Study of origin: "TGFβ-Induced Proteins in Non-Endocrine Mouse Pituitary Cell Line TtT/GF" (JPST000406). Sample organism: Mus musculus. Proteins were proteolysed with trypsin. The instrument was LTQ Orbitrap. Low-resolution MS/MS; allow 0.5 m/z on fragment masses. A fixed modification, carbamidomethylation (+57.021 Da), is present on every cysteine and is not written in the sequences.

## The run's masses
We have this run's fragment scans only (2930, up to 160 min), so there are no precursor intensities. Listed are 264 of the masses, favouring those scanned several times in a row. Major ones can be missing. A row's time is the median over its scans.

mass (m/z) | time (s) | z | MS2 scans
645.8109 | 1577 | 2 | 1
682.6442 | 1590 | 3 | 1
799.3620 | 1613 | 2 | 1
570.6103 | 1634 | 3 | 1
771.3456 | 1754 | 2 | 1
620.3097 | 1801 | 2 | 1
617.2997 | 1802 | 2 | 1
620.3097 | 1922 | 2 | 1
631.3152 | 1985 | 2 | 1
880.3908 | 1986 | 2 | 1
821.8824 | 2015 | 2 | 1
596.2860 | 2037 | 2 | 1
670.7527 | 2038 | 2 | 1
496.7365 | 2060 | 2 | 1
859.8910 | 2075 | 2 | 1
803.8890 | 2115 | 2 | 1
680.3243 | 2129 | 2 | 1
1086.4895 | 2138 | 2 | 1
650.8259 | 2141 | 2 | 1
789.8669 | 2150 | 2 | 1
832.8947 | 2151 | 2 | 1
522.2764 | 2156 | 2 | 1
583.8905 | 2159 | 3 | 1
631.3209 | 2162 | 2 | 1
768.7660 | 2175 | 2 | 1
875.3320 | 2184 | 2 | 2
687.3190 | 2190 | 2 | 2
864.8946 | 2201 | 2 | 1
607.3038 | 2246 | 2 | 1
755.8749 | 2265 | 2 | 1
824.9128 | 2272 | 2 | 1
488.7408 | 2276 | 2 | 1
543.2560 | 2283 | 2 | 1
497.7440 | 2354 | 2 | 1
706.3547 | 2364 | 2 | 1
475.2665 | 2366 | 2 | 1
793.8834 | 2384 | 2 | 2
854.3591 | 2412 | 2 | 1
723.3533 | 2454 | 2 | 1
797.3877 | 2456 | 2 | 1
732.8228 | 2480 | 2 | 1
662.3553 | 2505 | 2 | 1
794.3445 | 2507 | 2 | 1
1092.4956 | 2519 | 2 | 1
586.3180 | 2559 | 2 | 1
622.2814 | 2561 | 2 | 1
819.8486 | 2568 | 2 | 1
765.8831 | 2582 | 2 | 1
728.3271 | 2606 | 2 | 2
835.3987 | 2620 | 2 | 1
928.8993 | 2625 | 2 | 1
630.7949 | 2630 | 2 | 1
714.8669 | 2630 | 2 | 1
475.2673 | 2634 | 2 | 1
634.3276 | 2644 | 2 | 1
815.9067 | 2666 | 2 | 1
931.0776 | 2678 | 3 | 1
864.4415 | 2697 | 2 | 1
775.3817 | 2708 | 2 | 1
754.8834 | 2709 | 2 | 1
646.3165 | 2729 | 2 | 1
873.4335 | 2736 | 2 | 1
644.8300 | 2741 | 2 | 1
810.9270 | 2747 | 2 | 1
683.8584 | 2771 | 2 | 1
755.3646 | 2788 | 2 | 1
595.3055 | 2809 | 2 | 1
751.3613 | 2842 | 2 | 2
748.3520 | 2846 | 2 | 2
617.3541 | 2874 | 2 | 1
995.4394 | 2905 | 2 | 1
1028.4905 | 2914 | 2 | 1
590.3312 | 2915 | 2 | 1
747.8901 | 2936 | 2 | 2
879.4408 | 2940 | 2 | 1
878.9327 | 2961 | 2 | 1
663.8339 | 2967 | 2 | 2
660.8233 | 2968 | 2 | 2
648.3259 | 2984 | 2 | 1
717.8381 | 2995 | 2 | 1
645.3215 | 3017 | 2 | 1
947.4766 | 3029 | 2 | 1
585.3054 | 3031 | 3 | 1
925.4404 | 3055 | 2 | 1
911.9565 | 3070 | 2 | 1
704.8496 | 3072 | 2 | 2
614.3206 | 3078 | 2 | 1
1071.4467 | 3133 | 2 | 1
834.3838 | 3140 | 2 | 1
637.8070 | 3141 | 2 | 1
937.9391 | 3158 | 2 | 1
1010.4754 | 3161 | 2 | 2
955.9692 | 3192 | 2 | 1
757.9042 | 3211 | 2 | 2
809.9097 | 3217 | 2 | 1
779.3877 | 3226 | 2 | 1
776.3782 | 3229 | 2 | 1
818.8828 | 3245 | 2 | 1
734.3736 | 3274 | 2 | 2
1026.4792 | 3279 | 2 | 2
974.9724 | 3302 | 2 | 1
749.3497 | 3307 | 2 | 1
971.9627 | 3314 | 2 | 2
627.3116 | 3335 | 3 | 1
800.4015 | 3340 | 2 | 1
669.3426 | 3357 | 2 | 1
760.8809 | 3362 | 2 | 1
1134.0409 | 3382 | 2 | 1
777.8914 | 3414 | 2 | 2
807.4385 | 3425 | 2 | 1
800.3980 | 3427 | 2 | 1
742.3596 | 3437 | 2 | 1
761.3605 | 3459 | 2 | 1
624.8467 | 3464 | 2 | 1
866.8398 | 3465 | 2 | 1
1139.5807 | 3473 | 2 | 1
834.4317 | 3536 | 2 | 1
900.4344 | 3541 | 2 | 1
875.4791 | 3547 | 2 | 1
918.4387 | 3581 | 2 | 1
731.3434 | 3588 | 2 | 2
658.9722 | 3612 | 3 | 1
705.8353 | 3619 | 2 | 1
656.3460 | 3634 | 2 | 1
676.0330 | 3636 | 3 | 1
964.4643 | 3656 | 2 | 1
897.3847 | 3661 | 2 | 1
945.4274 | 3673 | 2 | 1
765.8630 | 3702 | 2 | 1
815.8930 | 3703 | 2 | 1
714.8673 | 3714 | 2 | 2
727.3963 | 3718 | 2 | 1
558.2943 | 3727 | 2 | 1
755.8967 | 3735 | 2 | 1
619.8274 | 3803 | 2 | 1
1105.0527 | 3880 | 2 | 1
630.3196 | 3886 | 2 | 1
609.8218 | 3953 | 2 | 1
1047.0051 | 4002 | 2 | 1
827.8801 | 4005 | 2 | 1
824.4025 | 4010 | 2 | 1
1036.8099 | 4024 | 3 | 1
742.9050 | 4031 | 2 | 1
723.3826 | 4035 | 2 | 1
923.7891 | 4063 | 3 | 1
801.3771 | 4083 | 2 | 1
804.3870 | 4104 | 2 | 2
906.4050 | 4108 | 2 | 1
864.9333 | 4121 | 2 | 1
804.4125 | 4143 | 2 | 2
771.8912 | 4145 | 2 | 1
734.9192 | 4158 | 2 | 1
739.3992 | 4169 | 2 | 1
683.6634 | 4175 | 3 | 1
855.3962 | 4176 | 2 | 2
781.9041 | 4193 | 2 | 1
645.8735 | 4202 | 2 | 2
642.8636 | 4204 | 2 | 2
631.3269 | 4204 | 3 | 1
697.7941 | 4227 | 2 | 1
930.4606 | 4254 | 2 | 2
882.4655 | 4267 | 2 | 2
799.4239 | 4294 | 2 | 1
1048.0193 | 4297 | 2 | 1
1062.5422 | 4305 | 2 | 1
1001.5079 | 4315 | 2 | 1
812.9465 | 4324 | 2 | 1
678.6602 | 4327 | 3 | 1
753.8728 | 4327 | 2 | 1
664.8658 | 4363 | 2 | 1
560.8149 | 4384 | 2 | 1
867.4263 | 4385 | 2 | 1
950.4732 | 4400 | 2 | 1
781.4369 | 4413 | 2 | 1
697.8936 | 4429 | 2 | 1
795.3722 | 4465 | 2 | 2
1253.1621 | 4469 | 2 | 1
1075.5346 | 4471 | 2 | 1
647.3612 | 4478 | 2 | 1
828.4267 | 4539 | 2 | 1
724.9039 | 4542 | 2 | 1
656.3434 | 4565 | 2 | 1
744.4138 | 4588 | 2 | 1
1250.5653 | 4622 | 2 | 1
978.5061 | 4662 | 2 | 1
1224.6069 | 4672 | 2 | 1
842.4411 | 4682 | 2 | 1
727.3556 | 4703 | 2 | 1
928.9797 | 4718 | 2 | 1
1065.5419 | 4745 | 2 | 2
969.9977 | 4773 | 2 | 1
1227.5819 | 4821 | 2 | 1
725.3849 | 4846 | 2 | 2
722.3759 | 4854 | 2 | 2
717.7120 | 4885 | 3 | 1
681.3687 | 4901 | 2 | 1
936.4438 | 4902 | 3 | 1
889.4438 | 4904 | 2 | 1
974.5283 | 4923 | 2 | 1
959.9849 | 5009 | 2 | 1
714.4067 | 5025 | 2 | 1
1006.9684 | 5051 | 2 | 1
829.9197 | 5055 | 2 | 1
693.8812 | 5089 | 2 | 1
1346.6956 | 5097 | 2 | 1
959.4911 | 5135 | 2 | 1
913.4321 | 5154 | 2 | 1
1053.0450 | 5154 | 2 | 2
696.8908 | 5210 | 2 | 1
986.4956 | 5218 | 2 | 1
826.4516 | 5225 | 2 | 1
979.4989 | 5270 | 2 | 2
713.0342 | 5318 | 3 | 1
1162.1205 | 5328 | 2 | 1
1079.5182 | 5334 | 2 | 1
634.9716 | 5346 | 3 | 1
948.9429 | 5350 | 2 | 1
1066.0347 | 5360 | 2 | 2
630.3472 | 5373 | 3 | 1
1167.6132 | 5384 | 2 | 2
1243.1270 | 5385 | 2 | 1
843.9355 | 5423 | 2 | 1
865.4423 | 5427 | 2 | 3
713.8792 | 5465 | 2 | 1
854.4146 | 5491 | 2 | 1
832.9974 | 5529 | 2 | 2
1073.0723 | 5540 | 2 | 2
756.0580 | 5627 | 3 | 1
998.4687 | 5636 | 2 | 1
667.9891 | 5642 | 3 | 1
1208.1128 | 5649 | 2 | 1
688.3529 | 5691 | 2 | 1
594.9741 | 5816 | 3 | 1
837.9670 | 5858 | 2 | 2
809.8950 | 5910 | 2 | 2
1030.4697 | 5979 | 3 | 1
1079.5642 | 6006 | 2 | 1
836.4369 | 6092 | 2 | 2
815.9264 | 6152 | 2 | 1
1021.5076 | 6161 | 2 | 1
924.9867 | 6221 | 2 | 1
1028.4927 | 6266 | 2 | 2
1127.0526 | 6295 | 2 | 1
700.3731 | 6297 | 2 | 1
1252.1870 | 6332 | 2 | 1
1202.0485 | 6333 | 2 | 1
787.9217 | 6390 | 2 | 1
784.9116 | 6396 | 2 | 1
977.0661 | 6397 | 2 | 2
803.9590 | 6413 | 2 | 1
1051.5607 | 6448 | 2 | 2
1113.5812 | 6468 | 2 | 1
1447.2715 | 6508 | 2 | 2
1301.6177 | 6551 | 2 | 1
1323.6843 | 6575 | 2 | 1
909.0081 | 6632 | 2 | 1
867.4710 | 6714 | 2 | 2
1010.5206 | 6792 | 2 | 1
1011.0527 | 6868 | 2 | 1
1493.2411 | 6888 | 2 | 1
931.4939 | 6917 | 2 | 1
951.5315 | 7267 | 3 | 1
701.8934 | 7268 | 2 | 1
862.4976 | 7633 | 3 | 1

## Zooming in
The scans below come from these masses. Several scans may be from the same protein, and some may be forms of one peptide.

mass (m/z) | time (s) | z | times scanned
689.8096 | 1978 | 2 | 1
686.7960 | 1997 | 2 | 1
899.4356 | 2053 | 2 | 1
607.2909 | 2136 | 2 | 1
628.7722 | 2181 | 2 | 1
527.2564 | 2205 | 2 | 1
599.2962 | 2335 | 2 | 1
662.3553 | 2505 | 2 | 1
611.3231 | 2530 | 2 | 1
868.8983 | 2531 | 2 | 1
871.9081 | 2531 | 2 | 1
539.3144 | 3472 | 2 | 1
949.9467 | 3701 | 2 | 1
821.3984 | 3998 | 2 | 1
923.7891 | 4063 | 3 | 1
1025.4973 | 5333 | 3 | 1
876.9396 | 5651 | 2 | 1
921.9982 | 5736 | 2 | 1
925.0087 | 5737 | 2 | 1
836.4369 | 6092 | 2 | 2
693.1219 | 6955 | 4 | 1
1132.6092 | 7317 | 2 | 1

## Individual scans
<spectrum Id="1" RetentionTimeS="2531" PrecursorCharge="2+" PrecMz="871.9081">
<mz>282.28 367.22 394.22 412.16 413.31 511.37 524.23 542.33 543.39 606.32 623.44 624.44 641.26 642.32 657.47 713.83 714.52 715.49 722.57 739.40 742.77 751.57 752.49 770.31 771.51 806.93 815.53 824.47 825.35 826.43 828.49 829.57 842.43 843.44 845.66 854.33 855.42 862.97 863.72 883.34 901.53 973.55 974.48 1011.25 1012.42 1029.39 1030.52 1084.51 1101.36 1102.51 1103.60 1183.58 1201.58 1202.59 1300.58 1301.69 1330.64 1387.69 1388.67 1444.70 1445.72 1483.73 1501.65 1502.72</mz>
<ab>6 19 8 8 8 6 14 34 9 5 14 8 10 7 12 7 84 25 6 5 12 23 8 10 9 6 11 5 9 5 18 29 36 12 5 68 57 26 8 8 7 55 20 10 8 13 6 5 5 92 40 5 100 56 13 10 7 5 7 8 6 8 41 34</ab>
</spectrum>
Match: IQGGSVVEMQGDEMTR[Label:13C(6)] [confident, 99%]
Protein: Isocitrate dehydrogenase [NADP] cytoplasmic (Idh1, O88844)
Peak labels: y3 = 413.31; y4-H2O or b6-H2O = 524.23; y4 or b6 = 542.33; b7-H2O = 623.44; y5 = 657.47; y13-H2O^2 = 713.83; y6 = 714.52; y6 iso1 = 715.49; y14^2 = 751.57; b8 = 770.31; y15^2 = 815.53; y7-H2O = 824.47; y7-NH3 = 825.35; y7-NH3 iso1 = 826.43; y7 = 842.43; y7 iso1 = 843.44; parent-H2O^2 = 862.97; b9 = 901.53; y8 = 973.55; y8 iso1 = 974.48; y9-H2O = 1084.51; y9 = 1102.51; y9 iso1 = 1103.60; y10 = 1201.58; y10 iso1 = 1202.59; y11 = 1300.58; y11 iso1 = 1301.69; b13 = 1330.64; y12 = 1387.69; y13 = 1444.70; y13 iso1 = 1445.72; y14-H2O = 1483.73; y14 = 1501.65; y14 iso1 = 1502.72

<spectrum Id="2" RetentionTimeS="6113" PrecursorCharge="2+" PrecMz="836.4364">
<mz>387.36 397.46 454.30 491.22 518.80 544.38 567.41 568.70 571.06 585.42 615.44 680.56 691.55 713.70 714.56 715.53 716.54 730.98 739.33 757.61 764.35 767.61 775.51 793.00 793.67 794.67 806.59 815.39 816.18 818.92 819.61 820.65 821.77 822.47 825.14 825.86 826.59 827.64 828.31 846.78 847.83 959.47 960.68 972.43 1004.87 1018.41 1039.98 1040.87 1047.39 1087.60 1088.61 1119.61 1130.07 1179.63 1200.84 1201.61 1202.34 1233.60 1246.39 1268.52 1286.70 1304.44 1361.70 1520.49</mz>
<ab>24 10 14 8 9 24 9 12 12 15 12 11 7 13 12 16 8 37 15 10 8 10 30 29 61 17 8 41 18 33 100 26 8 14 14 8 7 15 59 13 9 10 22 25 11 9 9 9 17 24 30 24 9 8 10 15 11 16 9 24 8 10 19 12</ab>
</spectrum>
Match: EDQVIQLMNTIFSK[Label:13C(6)] [confident, 99%]
Protein: Dolichyl-diphosphooligosaccharide--protein glycosyltransferase subunit 2 (Rpn2, Q9DBG6)
Peak labels: y3 = 387.36; b4-H2O = 454.30; y9^2 = 544.38; b5-H2O = 567.41; b5 = 585.42; y6 = 715.53; y6 iso1 = 716.54; b7 = 826.59; parent-H2O^2 = 827.64; y7 = 846.78; y8 = 959.47; y9 = 1087.60; y10 = 1200.84

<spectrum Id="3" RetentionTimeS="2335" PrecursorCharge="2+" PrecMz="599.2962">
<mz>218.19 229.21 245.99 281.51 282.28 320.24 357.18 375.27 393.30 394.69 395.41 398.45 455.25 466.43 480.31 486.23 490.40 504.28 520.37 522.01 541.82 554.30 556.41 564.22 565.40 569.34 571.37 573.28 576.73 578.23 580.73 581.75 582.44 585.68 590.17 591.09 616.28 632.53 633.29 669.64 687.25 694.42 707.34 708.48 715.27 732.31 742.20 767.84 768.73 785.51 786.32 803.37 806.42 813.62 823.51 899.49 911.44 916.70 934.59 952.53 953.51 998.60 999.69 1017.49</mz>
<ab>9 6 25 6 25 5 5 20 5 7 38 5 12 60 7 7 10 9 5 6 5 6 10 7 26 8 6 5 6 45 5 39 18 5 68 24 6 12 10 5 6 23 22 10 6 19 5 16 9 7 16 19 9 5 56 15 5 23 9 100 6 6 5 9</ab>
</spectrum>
Match: NMEEEVAITR[Label:13C(6)] [confident, 99%]
Protein: 2-oxoglutarate dehydrogenase complex component E1 (Ogdh, Q60597)
Peak labels: a2 = 218.19; b2-NH3 = 229.21; b2 = 245.99; y2 = 282.28; b3-H2O = 357.18; b3 = 375.27; y3 = 395.41; y4 = 466.43; b4-H2O = 486.23; b4 = 504.28; y5 = 565.40; parent-H2O^2 = 590.17; b5-NH3 = 616.28; b5 = 633.29; y6 = 694.42; b6-NH3 = 715.27; b6 = 732.31; b7-NH3 = 786.32; b7 = 803.37; y7 = 823.51; b8-NH3 = 899.49; y8-H2O = 934.59; y8 = 952.53; y8 iso1 = 953.51; b9 = 1017.49

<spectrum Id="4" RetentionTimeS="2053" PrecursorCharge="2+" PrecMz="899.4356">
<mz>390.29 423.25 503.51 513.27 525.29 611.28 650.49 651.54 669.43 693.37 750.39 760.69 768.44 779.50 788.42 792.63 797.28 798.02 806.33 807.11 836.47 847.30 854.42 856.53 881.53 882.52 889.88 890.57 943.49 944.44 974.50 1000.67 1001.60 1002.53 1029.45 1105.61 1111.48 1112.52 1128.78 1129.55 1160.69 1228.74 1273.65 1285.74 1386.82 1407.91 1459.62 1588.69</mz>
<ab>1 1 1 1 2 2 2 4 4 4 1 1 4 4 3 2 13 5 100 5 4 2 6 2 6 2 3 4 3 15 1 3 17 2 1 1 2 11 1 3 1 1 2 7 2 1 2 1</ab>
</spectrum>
Match: GEPGATGVQGPPGPAGEEGK[Label:13C(6)] [confident, 99%]
Protein: Collagen alpha-1(I) chain (Col1a1, P11087)
Peak labels: y5 = 525.29; b8-H2O = 651.54; b8 = 669.43; y7 = 693.37; y8 = 750.39; b9-H2O = 779.50; b9 = 797.28; y18^2 = 806.33; b10-H2O = 836.47; b10 = 854.42; parent-H2O^2 = 890.57; y10 = 944.44; y11 = 1001.60; y11 iso1 = 1002.53; y12-H2O = 1111.48; y12-NH3 = 1112.52; y12 = 1129.55; b15 = 1273.65; y14 = 1285.74; b17 = 1459.62; b18 = 1588.69

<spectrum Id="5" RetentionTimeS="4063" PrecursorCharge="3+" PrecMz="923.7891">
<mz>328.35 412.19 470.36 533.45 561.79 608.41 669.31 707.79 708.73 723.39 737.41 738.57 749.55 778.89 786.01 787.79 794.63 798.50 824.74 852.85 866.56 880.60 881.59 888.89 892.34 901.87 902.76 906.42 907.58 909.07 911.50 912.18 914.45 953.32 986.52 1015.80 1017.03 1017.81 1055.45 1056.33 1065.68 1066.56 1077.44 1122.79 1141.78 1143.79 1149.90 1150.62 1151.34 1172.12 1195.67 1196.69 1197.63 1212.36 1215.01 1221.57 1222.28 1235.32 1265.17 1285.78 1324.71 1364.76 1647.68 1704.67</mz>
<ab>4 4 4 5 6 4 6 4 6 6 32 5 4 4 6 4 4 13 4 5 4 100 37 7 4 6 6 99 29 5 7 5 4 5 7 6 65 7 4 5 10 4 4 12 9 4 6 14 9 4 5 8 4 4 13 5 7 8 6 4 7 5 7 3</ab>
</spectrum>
Match: LQVEPAVDTSGVQCYGPGIEGQGVFR[Label:13C(6)] [confident, 99%]
Protein: Filamin-A (Flna, Q8BTM8)
Peak labels: y2 = 328.35; b4 = 470.36; y10^2 = 533.45; y6 = 669.31; y13^2 = 723.39; b7 = 737.41; b7 iso1 = 738.57; y7 = 798.50; y17^2 = 909.07; y8 = 911.50; b19^2 = 986.52; y19^2 = 1017.03; y10 = 1065.68; y11 = 1122.79; y22-H2O^2 = 1141.78; b22^2 = 1143.79; y22^2 = 1150.62; b23^2 = 1172.12; b12 = 1196.69; b12 iso1 = 1197.63; y23^2 = 1215.01; y12 = 1285.78; b13 = 1324.71; b15 = 1647.68; b16 = 1704.67

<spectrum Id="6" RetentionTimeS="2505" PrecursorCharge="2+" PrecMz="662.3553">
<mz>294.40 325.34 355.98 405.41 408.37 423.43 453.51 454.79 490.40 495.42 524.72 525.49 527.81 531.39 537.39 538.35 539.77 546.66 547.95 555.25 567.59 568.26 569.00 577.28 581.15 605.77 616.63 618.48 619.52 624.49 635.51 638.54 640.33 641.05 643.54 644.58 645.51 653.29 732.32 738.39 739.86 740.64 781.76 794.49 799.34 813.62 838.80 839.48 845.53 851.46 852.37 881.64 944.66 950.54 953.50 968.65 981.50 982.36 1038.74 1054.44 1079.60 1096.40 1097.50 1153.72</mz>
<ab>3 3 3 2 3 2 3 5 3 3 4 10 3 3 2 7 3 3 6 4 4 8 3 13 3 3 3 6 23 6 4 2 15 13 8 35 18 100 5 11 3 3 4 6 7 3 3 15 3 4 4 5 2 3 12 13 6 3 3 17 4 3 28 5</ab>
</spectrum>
Match: ILEETNVSLGDK[Label:13C(6)] [confident, 99%]
Protein: Transport and Golgi organization protein 1 homolog (Mia3, Q8BI84)
Peak labels: y3 = 325.34; y5 = 525.49; b5-H2O = 568.26; y6 = 624.49; parent-H2O^2 = 653.29; y7 = 738.39; b7 = 799.34; y8 = 839.48; y9-H2O = 950.54; y9 = 968.65; b9-H2O = 981.50; b9-H2O iso1 = 982.36; y10-H2O = 1079.60; y10 = 1097.50; b11-H2O = 1153.72

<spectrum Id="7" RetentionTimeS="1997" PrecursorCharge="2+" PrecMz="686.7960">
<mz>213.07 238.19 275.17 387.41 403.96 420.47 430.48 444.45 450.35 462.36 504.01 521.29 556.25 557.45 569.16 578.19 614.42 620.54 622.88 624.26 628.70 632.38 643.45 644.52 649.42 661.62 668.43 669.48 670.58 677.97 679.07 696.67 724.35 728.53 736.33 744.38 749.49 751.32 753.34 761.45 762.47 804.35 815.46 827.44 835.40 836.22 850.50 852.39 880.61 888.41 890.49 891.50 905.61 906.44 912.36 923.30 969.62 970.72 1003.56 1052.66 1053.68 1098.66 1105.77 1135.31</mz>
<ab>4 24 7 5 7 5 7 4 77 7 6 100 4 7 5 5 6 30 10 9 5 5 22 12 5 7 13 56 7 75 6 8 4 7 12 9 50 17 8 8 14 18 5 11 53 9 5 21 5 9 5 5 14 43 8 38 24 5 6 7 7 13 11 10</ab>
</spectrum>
Match: CNEGYEVAPDGR[Label:13C(6)] [confident, 99%]
Protein: Fibrillin-1 (Fbn1, Q61554)
Peak labels: y2 = 238.19; b2 = 275.17; y4 = 450.35; y5 = 521.29; y6 = 620.54; b5 = 624.26; parent-H2O^2 = 677.97; b6-NH3 = 736.33; y7 = 749.49; b6 = 753.34; b7-NH3 = 835.40; b7-NH3 iso1 = 836.22; b7 = 852.39; b8-H2O = 905.61; b8-NH3 = 906.44; b8 = 923.30; y9 = 969.62; y9 iso1 = 970.72; b9-NH3 = 1003.56; y10 = 1098.66; b10 = 1135.31

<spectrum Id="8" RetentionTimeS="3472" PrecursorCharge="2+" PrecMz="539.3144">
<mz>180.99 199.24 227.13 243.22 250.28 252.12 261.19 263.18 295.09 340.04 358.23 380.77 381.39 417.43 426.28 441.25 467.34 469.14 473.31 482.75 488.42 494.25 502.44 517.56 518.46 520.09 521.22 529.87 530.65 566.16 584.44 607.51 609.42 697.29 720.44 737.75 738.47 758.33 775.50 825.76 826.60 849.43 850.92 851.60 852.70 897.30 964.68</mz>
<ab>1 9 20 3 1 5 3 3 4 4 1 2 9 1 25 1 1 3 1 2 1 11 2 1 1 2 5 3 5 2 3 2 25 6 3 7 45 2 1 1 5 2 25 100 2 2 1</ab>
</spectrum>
Match: LLIEDLEAR[Label:13C(6)] [confident, 99%]
Protein: NADH dehydrogenase [ubiquinone] 1 alpha subcomplex subunit 13 (Ndufa13, Q9ERS2)
Peak labels: a2 = 199.24; b2 = 227.13; y2 = 252.12; y3 = 381.39; y7^2 = 426.28; b4 = 469.14; y8^2 = 482.75; y4 = 494.25; b5 = 584.44; y5 = 609.42; b6 = 697.29; y6-H2O = 720.44; y6 = 738.47; b7 = 826.60; y7 = 851.60; y7 iso1 = 852.70

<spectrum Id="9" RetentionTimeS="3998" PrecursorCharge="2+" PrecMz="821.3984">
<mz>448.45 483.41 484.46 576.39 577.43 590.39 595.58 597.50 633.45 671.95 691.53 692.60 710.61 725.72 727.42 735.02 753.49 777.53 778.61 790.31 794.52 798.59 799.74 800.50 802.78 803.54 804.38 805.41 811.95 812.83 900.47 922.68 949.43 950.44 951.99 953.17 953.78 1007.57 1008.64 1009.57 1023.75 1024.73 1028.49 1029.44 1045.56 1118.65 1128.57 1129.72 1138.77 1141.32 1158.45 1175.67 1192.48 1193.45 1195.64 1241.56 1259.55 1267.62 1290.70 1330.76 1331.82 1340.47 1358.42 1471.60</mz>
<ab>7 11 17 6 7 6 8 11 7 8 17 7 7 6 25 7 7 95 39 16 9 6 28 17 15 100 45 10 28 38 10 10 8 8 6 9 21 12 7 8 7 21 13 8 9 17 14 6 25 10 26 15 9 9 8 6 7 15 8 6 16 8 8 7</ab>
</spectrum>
Match: AGDMENAENILTVMK[Label:13C(6)] [confident, 99%]
Protein: Leucine-rich PPR motif-containing protein, mitochondrial (Lrpprc, Q6PB66)
Peak labels: y4 = 484.46; a6 = 590.39; y5 = 597.50; y6 = 710.61; parent-H2O^2 = 812.83; y8 = 953.78; y9 = 1024.73; b10-NH3 = 1028.49; b10-NH3 iso1 = 1029.44; b10 = 1045.56; y10 = 1138.77; b11 = 1158.45; b12-H2O = 1241.56; b12 = 1259.55; y11 = 1267.62; a13 = 1330.76; b14-H2O = 1471.60

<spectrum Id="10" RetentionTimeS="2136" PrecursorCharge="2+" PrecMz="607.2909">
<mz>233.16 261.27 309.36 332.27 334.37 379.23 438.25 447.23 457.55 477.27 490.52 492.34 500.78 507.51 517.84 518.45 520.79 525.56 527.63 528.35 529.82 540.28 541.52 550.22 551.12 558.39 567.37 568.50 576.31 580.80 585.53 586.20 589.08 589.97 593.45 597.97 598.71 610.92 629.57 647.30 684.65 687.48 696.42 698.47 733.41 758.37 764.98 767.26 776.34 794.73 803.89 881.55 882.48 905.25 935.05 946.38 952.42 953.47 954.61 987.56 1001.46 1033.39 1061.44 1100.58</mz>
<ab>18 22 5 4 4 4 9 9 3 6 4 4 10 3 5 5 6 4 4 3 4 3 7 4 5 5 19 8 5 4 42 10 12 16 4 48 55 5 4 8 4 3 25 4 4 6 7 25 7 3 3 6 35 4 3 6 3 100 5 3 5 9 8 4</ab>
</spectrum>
Match: LFADAEEEQR[Label:13C(6)] [confident, 99%]
Protein: Vesicle-fusing ATPase (Nsf, P46460)
Peak labels: a2 = 233.16; b2 = 261.27; y2 = 309.36; b3 = 332.27; y3 = 438.25; b4 = 447.23; b5 = 518.45; y4-NH3 = 550.22; y4 = 567.37; y4 iso1 = 568.50; parent-H2O^2 = 598.71; b6 = 647.30; y5 = 696.42; b7-H2O = 758.37; y6 = 767.26; b7 = 776.34; y7 = 882.48; b8 = 905.25; y8 = 953.47; y8 iso1 = 954.61; b9 = 1033.39; y9 = 1100.58

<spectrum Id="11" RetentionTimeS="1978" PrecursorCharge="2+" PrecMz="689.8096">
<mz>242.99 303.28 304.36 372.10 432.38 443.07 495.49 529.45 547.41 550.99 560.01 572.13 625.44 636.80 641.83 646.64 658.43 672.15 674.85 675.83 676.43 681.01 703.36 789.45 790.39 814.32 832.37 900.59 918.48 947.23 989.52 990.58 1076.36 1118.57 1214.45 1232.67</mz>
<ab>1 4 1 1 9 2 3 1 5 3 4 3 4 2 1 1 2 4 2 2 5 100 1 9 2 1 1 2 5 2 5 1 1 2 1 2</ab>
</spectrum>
Match: EMEAELEDERK [confident, 99%]
Protein: Myosin-9 (Myh9, Q8VDD5)
Peak labels: y2 = 303.28; y3 = 432.38; b4-H2O = 443.07; y8^2 = 495.49; y4 = 547.41; y9-H2O^2 = 550.99; y9^2 = 560.01; b5-H2O = 572.13; y10^2 = 625.44; y5-H2O = 658.43; y5 = 676.43; parent-H2O^2 = 681.01; b6 = 703.36; y6 = 789.45; y6 iso1 = 790.39; b7 = 832.37; y7 = 918.48; y8 = 989.52; y8 iso1 = 990.58; y9 = 1118.57

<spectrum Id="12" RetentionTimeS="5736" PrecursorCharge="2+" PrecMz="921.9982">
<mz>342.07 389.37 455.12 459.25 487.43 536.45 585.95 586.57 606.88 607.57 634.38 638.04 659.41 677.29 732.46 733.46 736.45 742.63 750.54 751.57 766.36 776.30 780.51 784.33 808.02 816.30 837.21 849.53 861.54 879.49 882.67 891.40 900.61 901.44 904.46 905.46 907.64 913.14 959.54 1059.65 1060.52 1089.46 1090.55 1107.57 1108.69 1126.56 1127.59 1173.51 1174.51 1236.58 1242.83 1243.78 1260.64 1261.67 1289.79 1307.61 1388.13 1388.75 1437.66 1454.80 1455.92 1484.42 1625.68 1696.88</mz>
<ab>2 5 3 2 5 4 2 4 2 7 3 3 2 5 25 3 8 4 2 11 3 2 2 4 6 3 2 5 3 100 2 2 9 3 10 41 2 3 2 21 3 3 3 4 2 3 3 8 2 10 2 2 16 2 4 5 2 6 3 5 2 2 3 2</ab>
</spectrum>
Match: DIILQSNPLLEAFGNAK [confident, 99%]
Protein: Unconventional myosin-If (Myo1f, P70248) (or a close relative)
Peak labels: y4 = 389.37; b4 = 455.12; y5 = 536.45; y7 = 736.45; y14^2 = 751.57; b7-H2O = 766.36; b7 = 784.33; y15^2 = 808.02; y8 = 849.53; parent-H2O^2 = 913.14; y10 = 1059.65; y10 iso1 = 1060.52; b10 = 1107.57; b10 iso1 = 1108.69; y11 = 1173.51; y11 iso1 = 1174.51; b11 = 1236.58; y12-NH3 = 1243.78; y12 = 1260.64; y12 iso1 = 1261.67; b12-H2O = 1289.79; b12 = 1307.61; y13 = 1388.75; b13-NH3 = 1437.66; b13 = 1454.80; b13 iso1 = 1455.92; b16 = 1696.88

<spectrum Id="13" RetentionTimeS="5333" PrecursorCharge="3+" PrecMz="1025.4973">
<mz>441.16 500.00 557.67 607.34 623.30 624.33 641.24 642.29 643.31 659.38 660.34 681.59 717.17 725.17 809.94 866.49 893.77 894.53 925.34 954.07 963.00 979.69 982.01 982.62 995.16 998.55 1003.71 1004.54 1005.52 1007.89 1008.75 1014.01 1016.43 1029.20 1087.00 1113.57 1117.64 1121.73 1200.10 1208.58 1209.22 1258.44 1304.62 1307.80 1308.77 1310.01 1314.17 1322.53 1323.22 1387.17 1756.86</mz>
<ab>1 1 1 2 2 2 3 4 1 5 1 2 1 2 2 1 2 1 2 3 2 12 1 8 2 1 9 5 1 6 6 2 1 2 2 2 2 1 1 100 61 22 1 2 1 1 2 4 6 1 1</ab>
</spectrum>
Match: TSNQEVPFDVPELWFGDDR[Label:13C(6)]PSLSPSSR[Label:13C(6)] [confident, 99%]
Protein: Leucine-rich PPR motif-containing protein, mitochondrial (Lrpprc, Q6PB66)
Peak labels: b6-H2O = 641.24; b6-NH3 = 642.29; b6-NH3 iso1 = 643.31; b6 = 659.38; b6 iso1 = 660.34; y17^2 = 979.69; y21^2 = 1208.58; y22^2 = 1258.44; y23^2 = 1322.53

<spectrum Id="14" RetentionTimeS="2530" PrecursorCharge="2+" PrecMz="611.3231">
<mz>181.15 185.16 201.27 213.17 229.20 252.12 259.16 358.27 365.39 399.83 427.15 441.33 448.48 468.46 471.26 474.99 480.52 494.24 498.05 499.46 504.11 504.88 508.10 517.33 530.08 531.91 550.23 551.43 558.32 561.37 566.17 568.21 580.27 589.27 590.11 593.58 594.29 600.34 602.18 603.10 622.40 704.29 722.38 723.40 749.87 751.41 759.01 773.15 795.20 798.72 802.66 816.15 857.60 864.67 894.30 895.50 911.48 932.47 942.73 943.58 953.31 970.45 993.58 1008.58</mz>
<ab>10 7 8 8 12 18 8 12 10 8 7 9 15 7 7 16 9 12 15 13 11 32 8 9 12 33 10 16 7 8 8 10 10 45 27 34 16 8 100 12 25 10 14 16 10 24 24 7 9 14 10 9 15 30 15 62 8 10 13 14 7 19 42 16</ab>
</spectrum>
Match: VEELEQELAR[Label:13C(6)] [confident, 99%]
Protein: Ubiquitin-like modifier-activating enzyme 5 (Uba5, Q8VE47)
Peak labels: y1 = 181.15; a2 = 201.27; b2 = 229.20; y2 = 252.12; b3 = 358.27; y3 = 365.39; b4 = 471.26; y4 = 494.24; b5 = 600.34; parent-H2O^2 = 602.18; y5 = 622.40; y6 = 751.41; b7 = 857.60; y7 = 864.67; b8-NH3 = 953.31; b8 = 970.45; y8 = 993.58

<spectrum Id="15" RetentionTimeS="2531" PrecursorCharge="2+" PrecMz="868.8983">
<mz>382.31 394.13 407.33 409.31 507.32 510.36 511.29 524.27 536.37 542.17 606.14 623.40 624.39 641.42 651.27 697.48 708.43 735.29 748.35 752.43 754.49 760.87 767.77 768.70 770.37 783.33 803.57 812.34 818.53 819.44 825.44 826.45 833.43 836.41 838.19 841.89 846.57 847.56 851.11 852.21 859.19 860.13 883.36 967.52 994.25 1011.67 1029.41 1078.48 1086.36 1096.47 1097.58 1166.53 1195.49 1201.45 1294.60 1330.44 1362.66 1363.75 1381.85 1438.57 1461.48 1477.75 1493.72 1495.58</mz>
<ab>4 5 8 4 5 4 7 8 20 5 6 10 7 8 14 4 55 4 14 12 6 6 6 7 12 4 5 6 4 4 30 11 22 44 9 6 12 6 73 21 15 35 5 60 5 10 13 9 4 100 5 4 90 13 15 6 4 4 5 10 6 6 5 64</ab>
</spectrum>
Compared with scan 1, this peptide measures about 6.02 Da lighter. Recurring here: scan 1's b8 and b13. Shifted by that mass: scan 1's y3 to 407.33, y5 to 651.27, y6 to 708.43, y7 to 836.41, y8 to 967.52.
Match: IQGGSVVEMQGDEMTR [confident, 99%]
Protein: Isocitrate dehydrogenase [NADP] cytoplasmic (Idh1, O88844)
Peak labels: y3 = 407.33; b6-H2O = 524.27; y4 = 536.37; b6 = 542.17; b7-H2O = 623.40; b7 = 641.42; y5 = 651.27; y6 = 708.43; y14^2 = 748.35; b8-H2O = 752.43; b8 = 770.37; y15^2 = 812.34; y7-NH3 = 819.44; y7 = 836.41; parent-H2O^2 = 860.13; b9-H2O = 883.36; y8 = 967.52; b10-H2O = 1011.67; b10 = 1029.41; y9-H2O = 1078.48; b11 = 1086.36; y9 = 1096.47; y9 iso1 = 1097.58; y10 = 1195.49; b12 = 1201.45; y11 = 1294.60; b13 = 1330.44; y13 = 1438.57; b14 = 1461.48; y14-H2O = 1477.75; y14 = 1495.58

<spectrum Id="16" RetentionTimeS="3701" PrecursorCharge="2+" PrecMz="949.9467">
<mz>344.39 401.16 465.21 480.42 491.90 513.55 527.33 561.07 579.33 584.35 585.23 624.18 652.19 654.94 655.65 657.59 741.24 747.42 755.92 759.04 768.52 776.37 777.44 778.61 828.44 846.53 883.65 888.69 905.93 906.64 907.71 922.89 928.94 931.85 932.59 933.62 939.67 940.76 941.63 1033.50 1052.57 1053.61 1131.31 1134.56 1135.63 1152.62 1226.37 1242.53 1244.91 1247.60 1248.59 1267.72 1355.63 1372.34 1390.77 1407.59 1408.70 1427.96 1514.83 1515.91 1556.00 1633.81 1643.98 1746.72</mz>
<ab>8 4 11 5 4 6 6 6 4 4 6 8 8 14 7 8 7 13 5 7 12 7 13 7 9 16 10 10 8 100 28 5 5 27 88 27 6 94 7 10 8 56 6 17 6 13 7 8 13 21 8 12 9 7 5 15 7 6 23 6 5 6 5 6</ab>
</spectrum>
Match: SPAESCDVLGDIQTCIK[Label:13C(6)] [confident, 99%]
Protein: Myb-binding protein 1A (Mybbp1a, Q7TPV4)
Peak labels: y4 = 527.33; y5 = 655.65; b7 = 747.42; y6 = 768.52; b8-H2O = 828.44; b8 = 846.53; y7 = 883.65; y16^2 = 906.64; y9 = 1053.61; y10 = 1152.62; y11 = 1267.72; b13-NH3 = 1355.63; y12 = 1427.96; y13 = 1514.83; y13 iso1 = 1515.91; b15 = 1633.81; y14 = 1643.98; b16 = 1746.72

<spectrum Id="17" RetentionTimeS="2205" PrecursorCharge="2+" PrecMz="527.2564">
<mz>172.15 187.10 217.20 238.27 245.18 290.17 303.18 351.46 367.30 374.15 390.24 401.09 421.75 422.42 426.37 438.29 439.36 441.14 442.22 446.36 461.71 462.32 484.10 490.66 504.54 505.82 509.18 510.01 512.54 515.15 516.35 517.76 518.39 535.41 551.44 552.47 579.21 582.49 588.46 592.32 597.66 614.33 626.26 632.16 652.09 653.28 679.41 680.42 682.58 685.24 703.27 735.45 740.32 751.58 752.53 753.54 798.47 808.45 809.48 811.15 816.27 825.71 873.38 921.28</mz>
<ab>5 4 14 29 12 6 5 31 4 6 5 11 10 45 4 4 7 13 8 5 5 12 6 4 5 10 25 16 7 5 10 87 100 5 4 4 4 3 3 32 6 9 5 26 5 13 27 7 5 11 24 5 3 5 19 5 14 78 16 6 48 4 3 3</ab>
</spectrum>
Match: GDECGLALGR[Label:13C(6)] [confident, 99%]
Protein: Delta-1-pyrroline-5-carboxylate synthase (Aldh18a1, Q9Z110)
Peak labels: y2 = 238.27; y3 = 351.46; y4 = 422.42; b4 = 462.32; parent-H2O^2 = 518.39; y5 = 535.41; y6 = 592.32; b6-H2O = 614.33; b6 = 632.16; b7-H2O = 685.24; b7 = 703.27; y7-NH3 = 735.45; y7 = 752.53; y7 iso1 = 753.54; b8-H2O = 798.47; b8 = 816.27; b9 = 873.38

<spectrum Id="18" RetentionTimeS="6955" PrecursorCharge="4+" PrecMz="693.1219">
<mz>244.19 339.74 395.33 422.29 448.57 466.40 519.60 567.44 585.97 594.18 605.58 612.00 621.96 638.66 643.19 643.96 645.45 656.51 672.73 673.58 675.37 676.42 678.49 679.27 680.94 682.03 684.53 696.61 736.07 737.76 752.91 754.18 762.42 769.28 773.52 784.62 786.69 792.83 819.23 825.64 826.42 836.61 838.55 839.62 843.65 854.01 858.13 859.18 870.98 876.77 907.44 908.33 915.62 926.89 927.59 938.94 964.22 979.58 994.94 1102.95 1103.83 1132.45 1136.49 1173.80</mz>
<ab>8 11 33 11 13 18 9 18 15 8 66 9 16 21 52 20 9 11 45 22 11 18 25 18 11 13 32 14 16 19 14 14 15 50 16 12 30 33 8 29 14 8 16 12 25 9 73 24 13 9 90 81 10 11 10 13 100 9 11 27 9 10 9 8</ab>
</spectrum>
Match: IK[Label:13C(6)]EDEDDK[Label:13C(6)]TVMDLAVVLFETATLR[Label:13C(6)] [fairly confident, 90%]
Protein: Endoplasmin (Hsp90b1, P08113)
Peak labels: y3 = 395.33; y4 = 466.40; y5 = 567.44; b16^3 = 605.58; b17^3 = 643.19; y6-H2O = 678.49; y6 = 696.61; y14^2 or b21^3 = 792.83; y7 = 843.65; b15^2 = 858.13; b16^2 = 907.44; b17^2 = 964.22

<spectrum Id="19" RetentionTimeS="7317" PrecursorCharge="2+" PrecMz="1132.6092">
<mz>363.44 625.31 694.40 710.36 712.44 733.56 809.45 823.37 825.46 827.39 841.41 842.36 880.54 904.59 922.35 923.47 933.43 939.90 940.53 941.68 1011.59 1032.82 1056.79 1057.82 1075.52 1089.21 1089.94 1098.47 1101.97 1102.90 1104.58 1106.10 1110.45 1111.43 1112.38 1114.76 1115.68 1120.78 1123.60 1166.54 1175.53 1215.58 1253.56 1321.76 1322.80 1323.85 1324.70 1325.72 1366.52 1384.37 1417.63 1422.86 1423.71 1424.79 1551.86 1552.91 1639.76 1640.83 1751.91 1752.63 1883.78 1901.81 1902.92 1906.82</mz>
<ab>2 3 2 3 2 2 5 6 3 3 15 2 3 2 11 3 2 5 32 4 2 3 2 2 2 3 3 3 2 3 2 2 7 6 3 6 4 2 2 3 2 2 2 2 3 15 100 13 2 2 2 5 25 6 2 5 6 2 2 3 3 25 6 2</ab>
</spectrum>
Match: ALVDILSEVPESMFQEILPK[Label:13C(6)] [confident, 99%]
Protein: Myb-binding protein 1A (Mybbp1a, Q7TPV4)
Peak labels: y3 = 363.44; b6 = 625.31; b7-H2O = 694.40; b7 = 712.44; b8-H2O = 823.37; b8 = 841.41; b8 iso1 = 842.36; y7 = 880.54; b9-H2O = 922.35; b9 = 940.53; b9 iso1 = 941.68; y8 = 1011.59; y9 = 1098.47; parent-H2O^2 = 1123.60; b11 = 1166.54; b12 = 1253.56; y11 = 1324.70; y11 iso1 = 1325.72; y12 = 1423.71; y12 iso1 = 1424.79; y13 = 1552.91; y14 = 1639.76; y14 iso1 = 1640.83; b17-H2O = 1883.78; b17 = 1901.81; b17 iso1 = 1902.92

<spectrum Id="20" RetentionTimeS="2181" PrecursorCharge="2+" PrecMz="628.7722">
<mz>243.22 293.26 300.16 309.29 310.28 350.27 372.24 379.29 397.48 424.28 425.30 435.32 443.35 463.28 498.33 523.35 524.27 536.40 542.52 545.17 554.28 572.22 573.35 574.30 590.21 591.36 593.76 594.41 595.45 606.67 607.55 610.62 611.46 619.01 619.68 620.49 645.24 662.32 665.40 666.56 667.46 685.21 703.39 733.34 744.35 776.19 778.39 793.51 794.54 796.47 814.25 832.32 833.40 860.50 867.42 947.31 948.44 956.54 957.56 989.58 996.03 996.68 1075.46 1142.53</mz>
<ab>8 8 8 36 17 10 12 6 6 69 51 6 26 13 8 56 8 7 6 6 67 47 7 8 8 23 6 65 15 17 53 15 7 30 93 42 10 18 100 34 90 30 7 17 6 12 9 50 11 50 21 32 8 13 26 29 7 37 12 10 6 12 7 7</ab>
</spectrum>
Against scan 11, this peptide measures about 122.07 Da lighter. Shared peaks include scan 11's b6 and b7. Moved by the same mass: that scan's y5 to 554.28 (y4 here), y6 to 667.46 (y5 here), y7 to 796.47 (y6 here), y8 to 867.42 (y7 here), y9 to 996.68 (y8 here).
Match: EMEAELEDER[Label:13C(6)] [confident, 99%]
Protein: Myosin-9 (Myh9, Q8VDD5)
Peak labels: b2-H2O = 243.22; y2-NH3 = 293.26; b3-H2O = 372.24; b4-H2O = 443.35; y4-H2O = 536.40; y4 = 554.28; b5-H2O = 572.22; b5-H2O iso1 = 573.35; b5 = 590.21; parent-H2O^2 = 619.68; y5 = 667.46; b6-H2O = 685.21; b6 = 703.39; y6-H2O = 778.39; y6 = 796.47; b7-H2O = 814.25; b7 = 832.32; b7 iso1 = 833.40; y7 = 867.42; b8 = 947.31; b8 iso1 = 948.44; y8 = 996.68

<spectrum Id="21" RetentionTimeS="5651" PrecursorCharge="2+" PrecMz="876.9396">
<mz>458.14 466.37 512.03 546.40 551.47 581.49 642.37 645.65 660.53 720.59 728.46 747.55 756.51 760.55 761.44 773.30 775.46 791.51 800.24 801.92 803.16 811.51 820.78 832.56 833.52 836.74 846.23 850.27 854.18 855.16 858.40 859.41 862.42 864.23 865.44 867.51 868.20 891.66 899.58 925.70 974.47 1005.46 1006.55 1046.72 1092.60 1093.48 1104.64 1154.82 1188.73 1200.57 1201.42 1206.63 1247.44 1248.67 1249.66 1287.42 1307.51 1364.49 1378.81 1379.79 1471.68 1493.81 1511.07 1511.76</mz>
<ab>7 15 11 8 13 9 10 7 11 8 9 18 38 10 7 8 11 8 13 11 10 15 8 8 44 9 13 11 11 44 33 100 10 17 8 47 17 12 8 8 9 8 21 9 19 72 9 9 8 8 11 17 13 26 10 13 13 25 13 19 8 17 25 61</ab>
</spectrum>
Match: IQFGTLSDYFDALEK[Label:13C(6)] [confident, 99%]
Protein: Alpha-mannosidase 2 (Man2a1, P27046)
Peak labels: y4 = 466.37; y5 = 581.49; b6-H2O = 642.37; b6 = 660.53; y6 = 728.46; b7 or y13-H2O^2 = 747.55; y13^2 = 756.51; b8 = 862.42; parent-H2O^2 = 867.51; y7 = 891.66; y8 = 1006.55; y9 = 1093.48; y10-H2O = 1188.73; y10 = 1206.63; b11 = 1287.42; y11 = 1307.51; y12 = 1364.49; b13 = 1471.68; y13-H2O = 1493.81; y13 = 1511.76

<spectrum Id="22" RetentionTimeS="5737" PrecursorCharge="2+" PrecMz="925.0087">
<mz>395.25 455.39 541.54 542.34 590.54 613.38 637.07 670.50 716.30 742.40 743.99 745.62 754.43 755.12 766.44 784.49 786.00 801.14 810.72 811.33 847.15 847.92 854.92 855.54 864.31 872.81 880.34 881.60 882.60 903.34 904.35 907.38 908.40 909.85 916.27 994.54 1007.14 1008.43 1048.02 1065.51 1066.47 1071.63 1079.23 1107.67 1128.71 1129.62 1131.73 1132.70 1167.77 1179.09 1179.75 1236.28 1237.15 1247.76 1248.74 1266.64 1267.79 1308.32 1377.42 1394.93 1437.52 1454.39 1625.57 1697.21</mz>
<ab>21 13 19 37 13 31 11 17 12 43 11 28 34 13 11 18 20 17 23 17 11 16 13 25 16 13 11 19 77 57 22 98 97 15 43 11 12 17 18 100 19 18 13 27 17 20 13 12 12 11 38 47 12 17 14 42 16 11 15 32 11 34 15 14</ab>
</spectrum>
Compared with scan 12, the neutral mass is about 6.02 Da heavier. Recurring here: scan 12's b4, b7 and b10. Moved by the same mass: that scan's y4 to 395.25, y5 to 542.34, y7 to 742.40, y8 to 855.54, y10 to 1065.51.
Match: DIILQSNPLLEAFGNAK[Label:13C(6)] [confident, 99%]
Protein: Unconventional myosin-If (Myo1f, P70248) (or a close relative)
Peak labels: y4 = 395.25; b4 = 455.39; y5 = 542.34; y11^2 = 590.54; y6 = 613.38; b6 = 670.50; y7 = 742.40; y14^2 = 754.43; b7-H2O = 766.44; b7 = 784.49; y8 = 855.54; b8 = 881.60; parent-H2O^2 = 916.27; b9 = 994.54; y10 = 1065.51; y10 iso1 = 1066.47; b10 = 1107.67; y11 = 1179.75; y12 = 1266.64; y12 iso1 = 1267.79; y13 = 1394.93

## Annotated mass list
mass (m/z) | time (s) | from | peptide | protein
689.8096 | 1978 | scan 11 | EMEAELEDERK | Myh9
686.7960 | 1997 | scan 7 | CNEGYEVAPDGR[Label:13C(6)] | Fbn1
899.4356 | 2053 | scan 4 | GEPGATGVQGPPGPAGEEGK[Label:13C(6)] | Col1a1
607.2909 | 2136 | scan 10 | LFADAEEEQR[Label:13C(6)] | Nsf
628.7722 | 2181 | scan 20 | EMEAELEDER[Label:13C(6)] | Myh9
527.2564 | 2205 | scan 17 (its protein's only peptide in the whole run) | GDECGLALGR[Label:13C(6)] | Aldh18a1 (rests on one peptide)
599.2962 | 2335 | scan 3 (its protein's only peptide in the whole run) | NMEEEVAITR[Label:13C(6)] | Ogdh (rests on one peptide)
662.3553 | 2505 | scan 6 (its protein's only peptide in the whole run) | ILEETNVSLGDK[Label:13C(6)] | Mia3 (rests on one peptide)
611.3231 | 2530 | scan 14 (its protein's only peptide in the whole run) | VEELEQELAR[Label:13C(6)] | Uba5 (rests on one peptide)
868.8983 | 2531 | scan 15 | IQGGSVVEMQGDEMTR | Idh1
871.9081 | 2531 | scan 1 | IQGGSVVEMQGDEMTR[Label:13C(6)] | Idh1
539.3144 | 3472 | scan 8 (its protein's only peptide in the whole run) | LLIEDLEAR[Label:13C(6)] | Ndufa13 (rests on one peptide)
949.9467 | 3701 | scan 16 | SPAESCDVLGDIQTCIK[Label:13C(6)] | Mybbp1a
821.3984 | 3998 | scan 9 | AGDMENAENILTVMK[Label:13C(6)] | Lrpprc
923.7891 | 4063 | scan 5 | LQVEPAVDTSGVQCYGPGIEGQGVFR[Label:13C(6)] | Flna
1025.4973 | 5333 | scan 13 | TSNQEVPFDVPELWFGDDR[Label:13C(6)]PSLSPSSR[Label:13C(6)] | Lrpprc
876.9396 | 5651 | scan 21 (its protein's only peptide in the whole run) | IQFGTLSDYFDALEK[Label:13C(6)] | Man2a1 (rests on one peptide)
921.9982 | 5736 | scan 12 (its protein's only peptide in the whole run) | DIILQSNPLLEAFGNAK | Myo1f (or a close relative) (rests on one peptide)
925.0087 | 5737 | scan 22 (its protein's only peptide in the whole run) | DIILQSNPLLEAFGNAK[Label:13C(6)] | Myo1f (or a close relative) (rests on one peptide)
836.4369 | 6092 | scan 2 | EDQVIQLMNTIFSK[Label:13C(6)] | Rpn2
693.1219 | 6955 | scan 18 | IK[Label:13C(6)]EDEDDK[Label:13C(6)]TVMDLAVVLFETATLR[Label:13C(6)] | Hsp90b1
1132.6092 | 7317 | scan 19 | ALVDILSEVPESMFQEILPK[Label:13C(6)] | Mybbp1a

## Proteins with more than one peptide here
- Scans 9 and 13: 2 peptides of Leucine-rich PPR motif-containing protein, mitochondrial (Lrpprc, Q6PB66). These scans cover residues 244-258 and 1001-1027 of its 1392 residues.
- Scans 11 and 20: 2 peptides of Myosin-9 (Myh9, Q8VDD5). These scans cover residues 1593-1603 of its 1960 residues.
- Scans 16 and 19: 2 peptides of Myb-binding protein 1A (Mybbp1a, Q7TPV4). These scans cover residues 178-197 and 607-623 of its 1344 residues.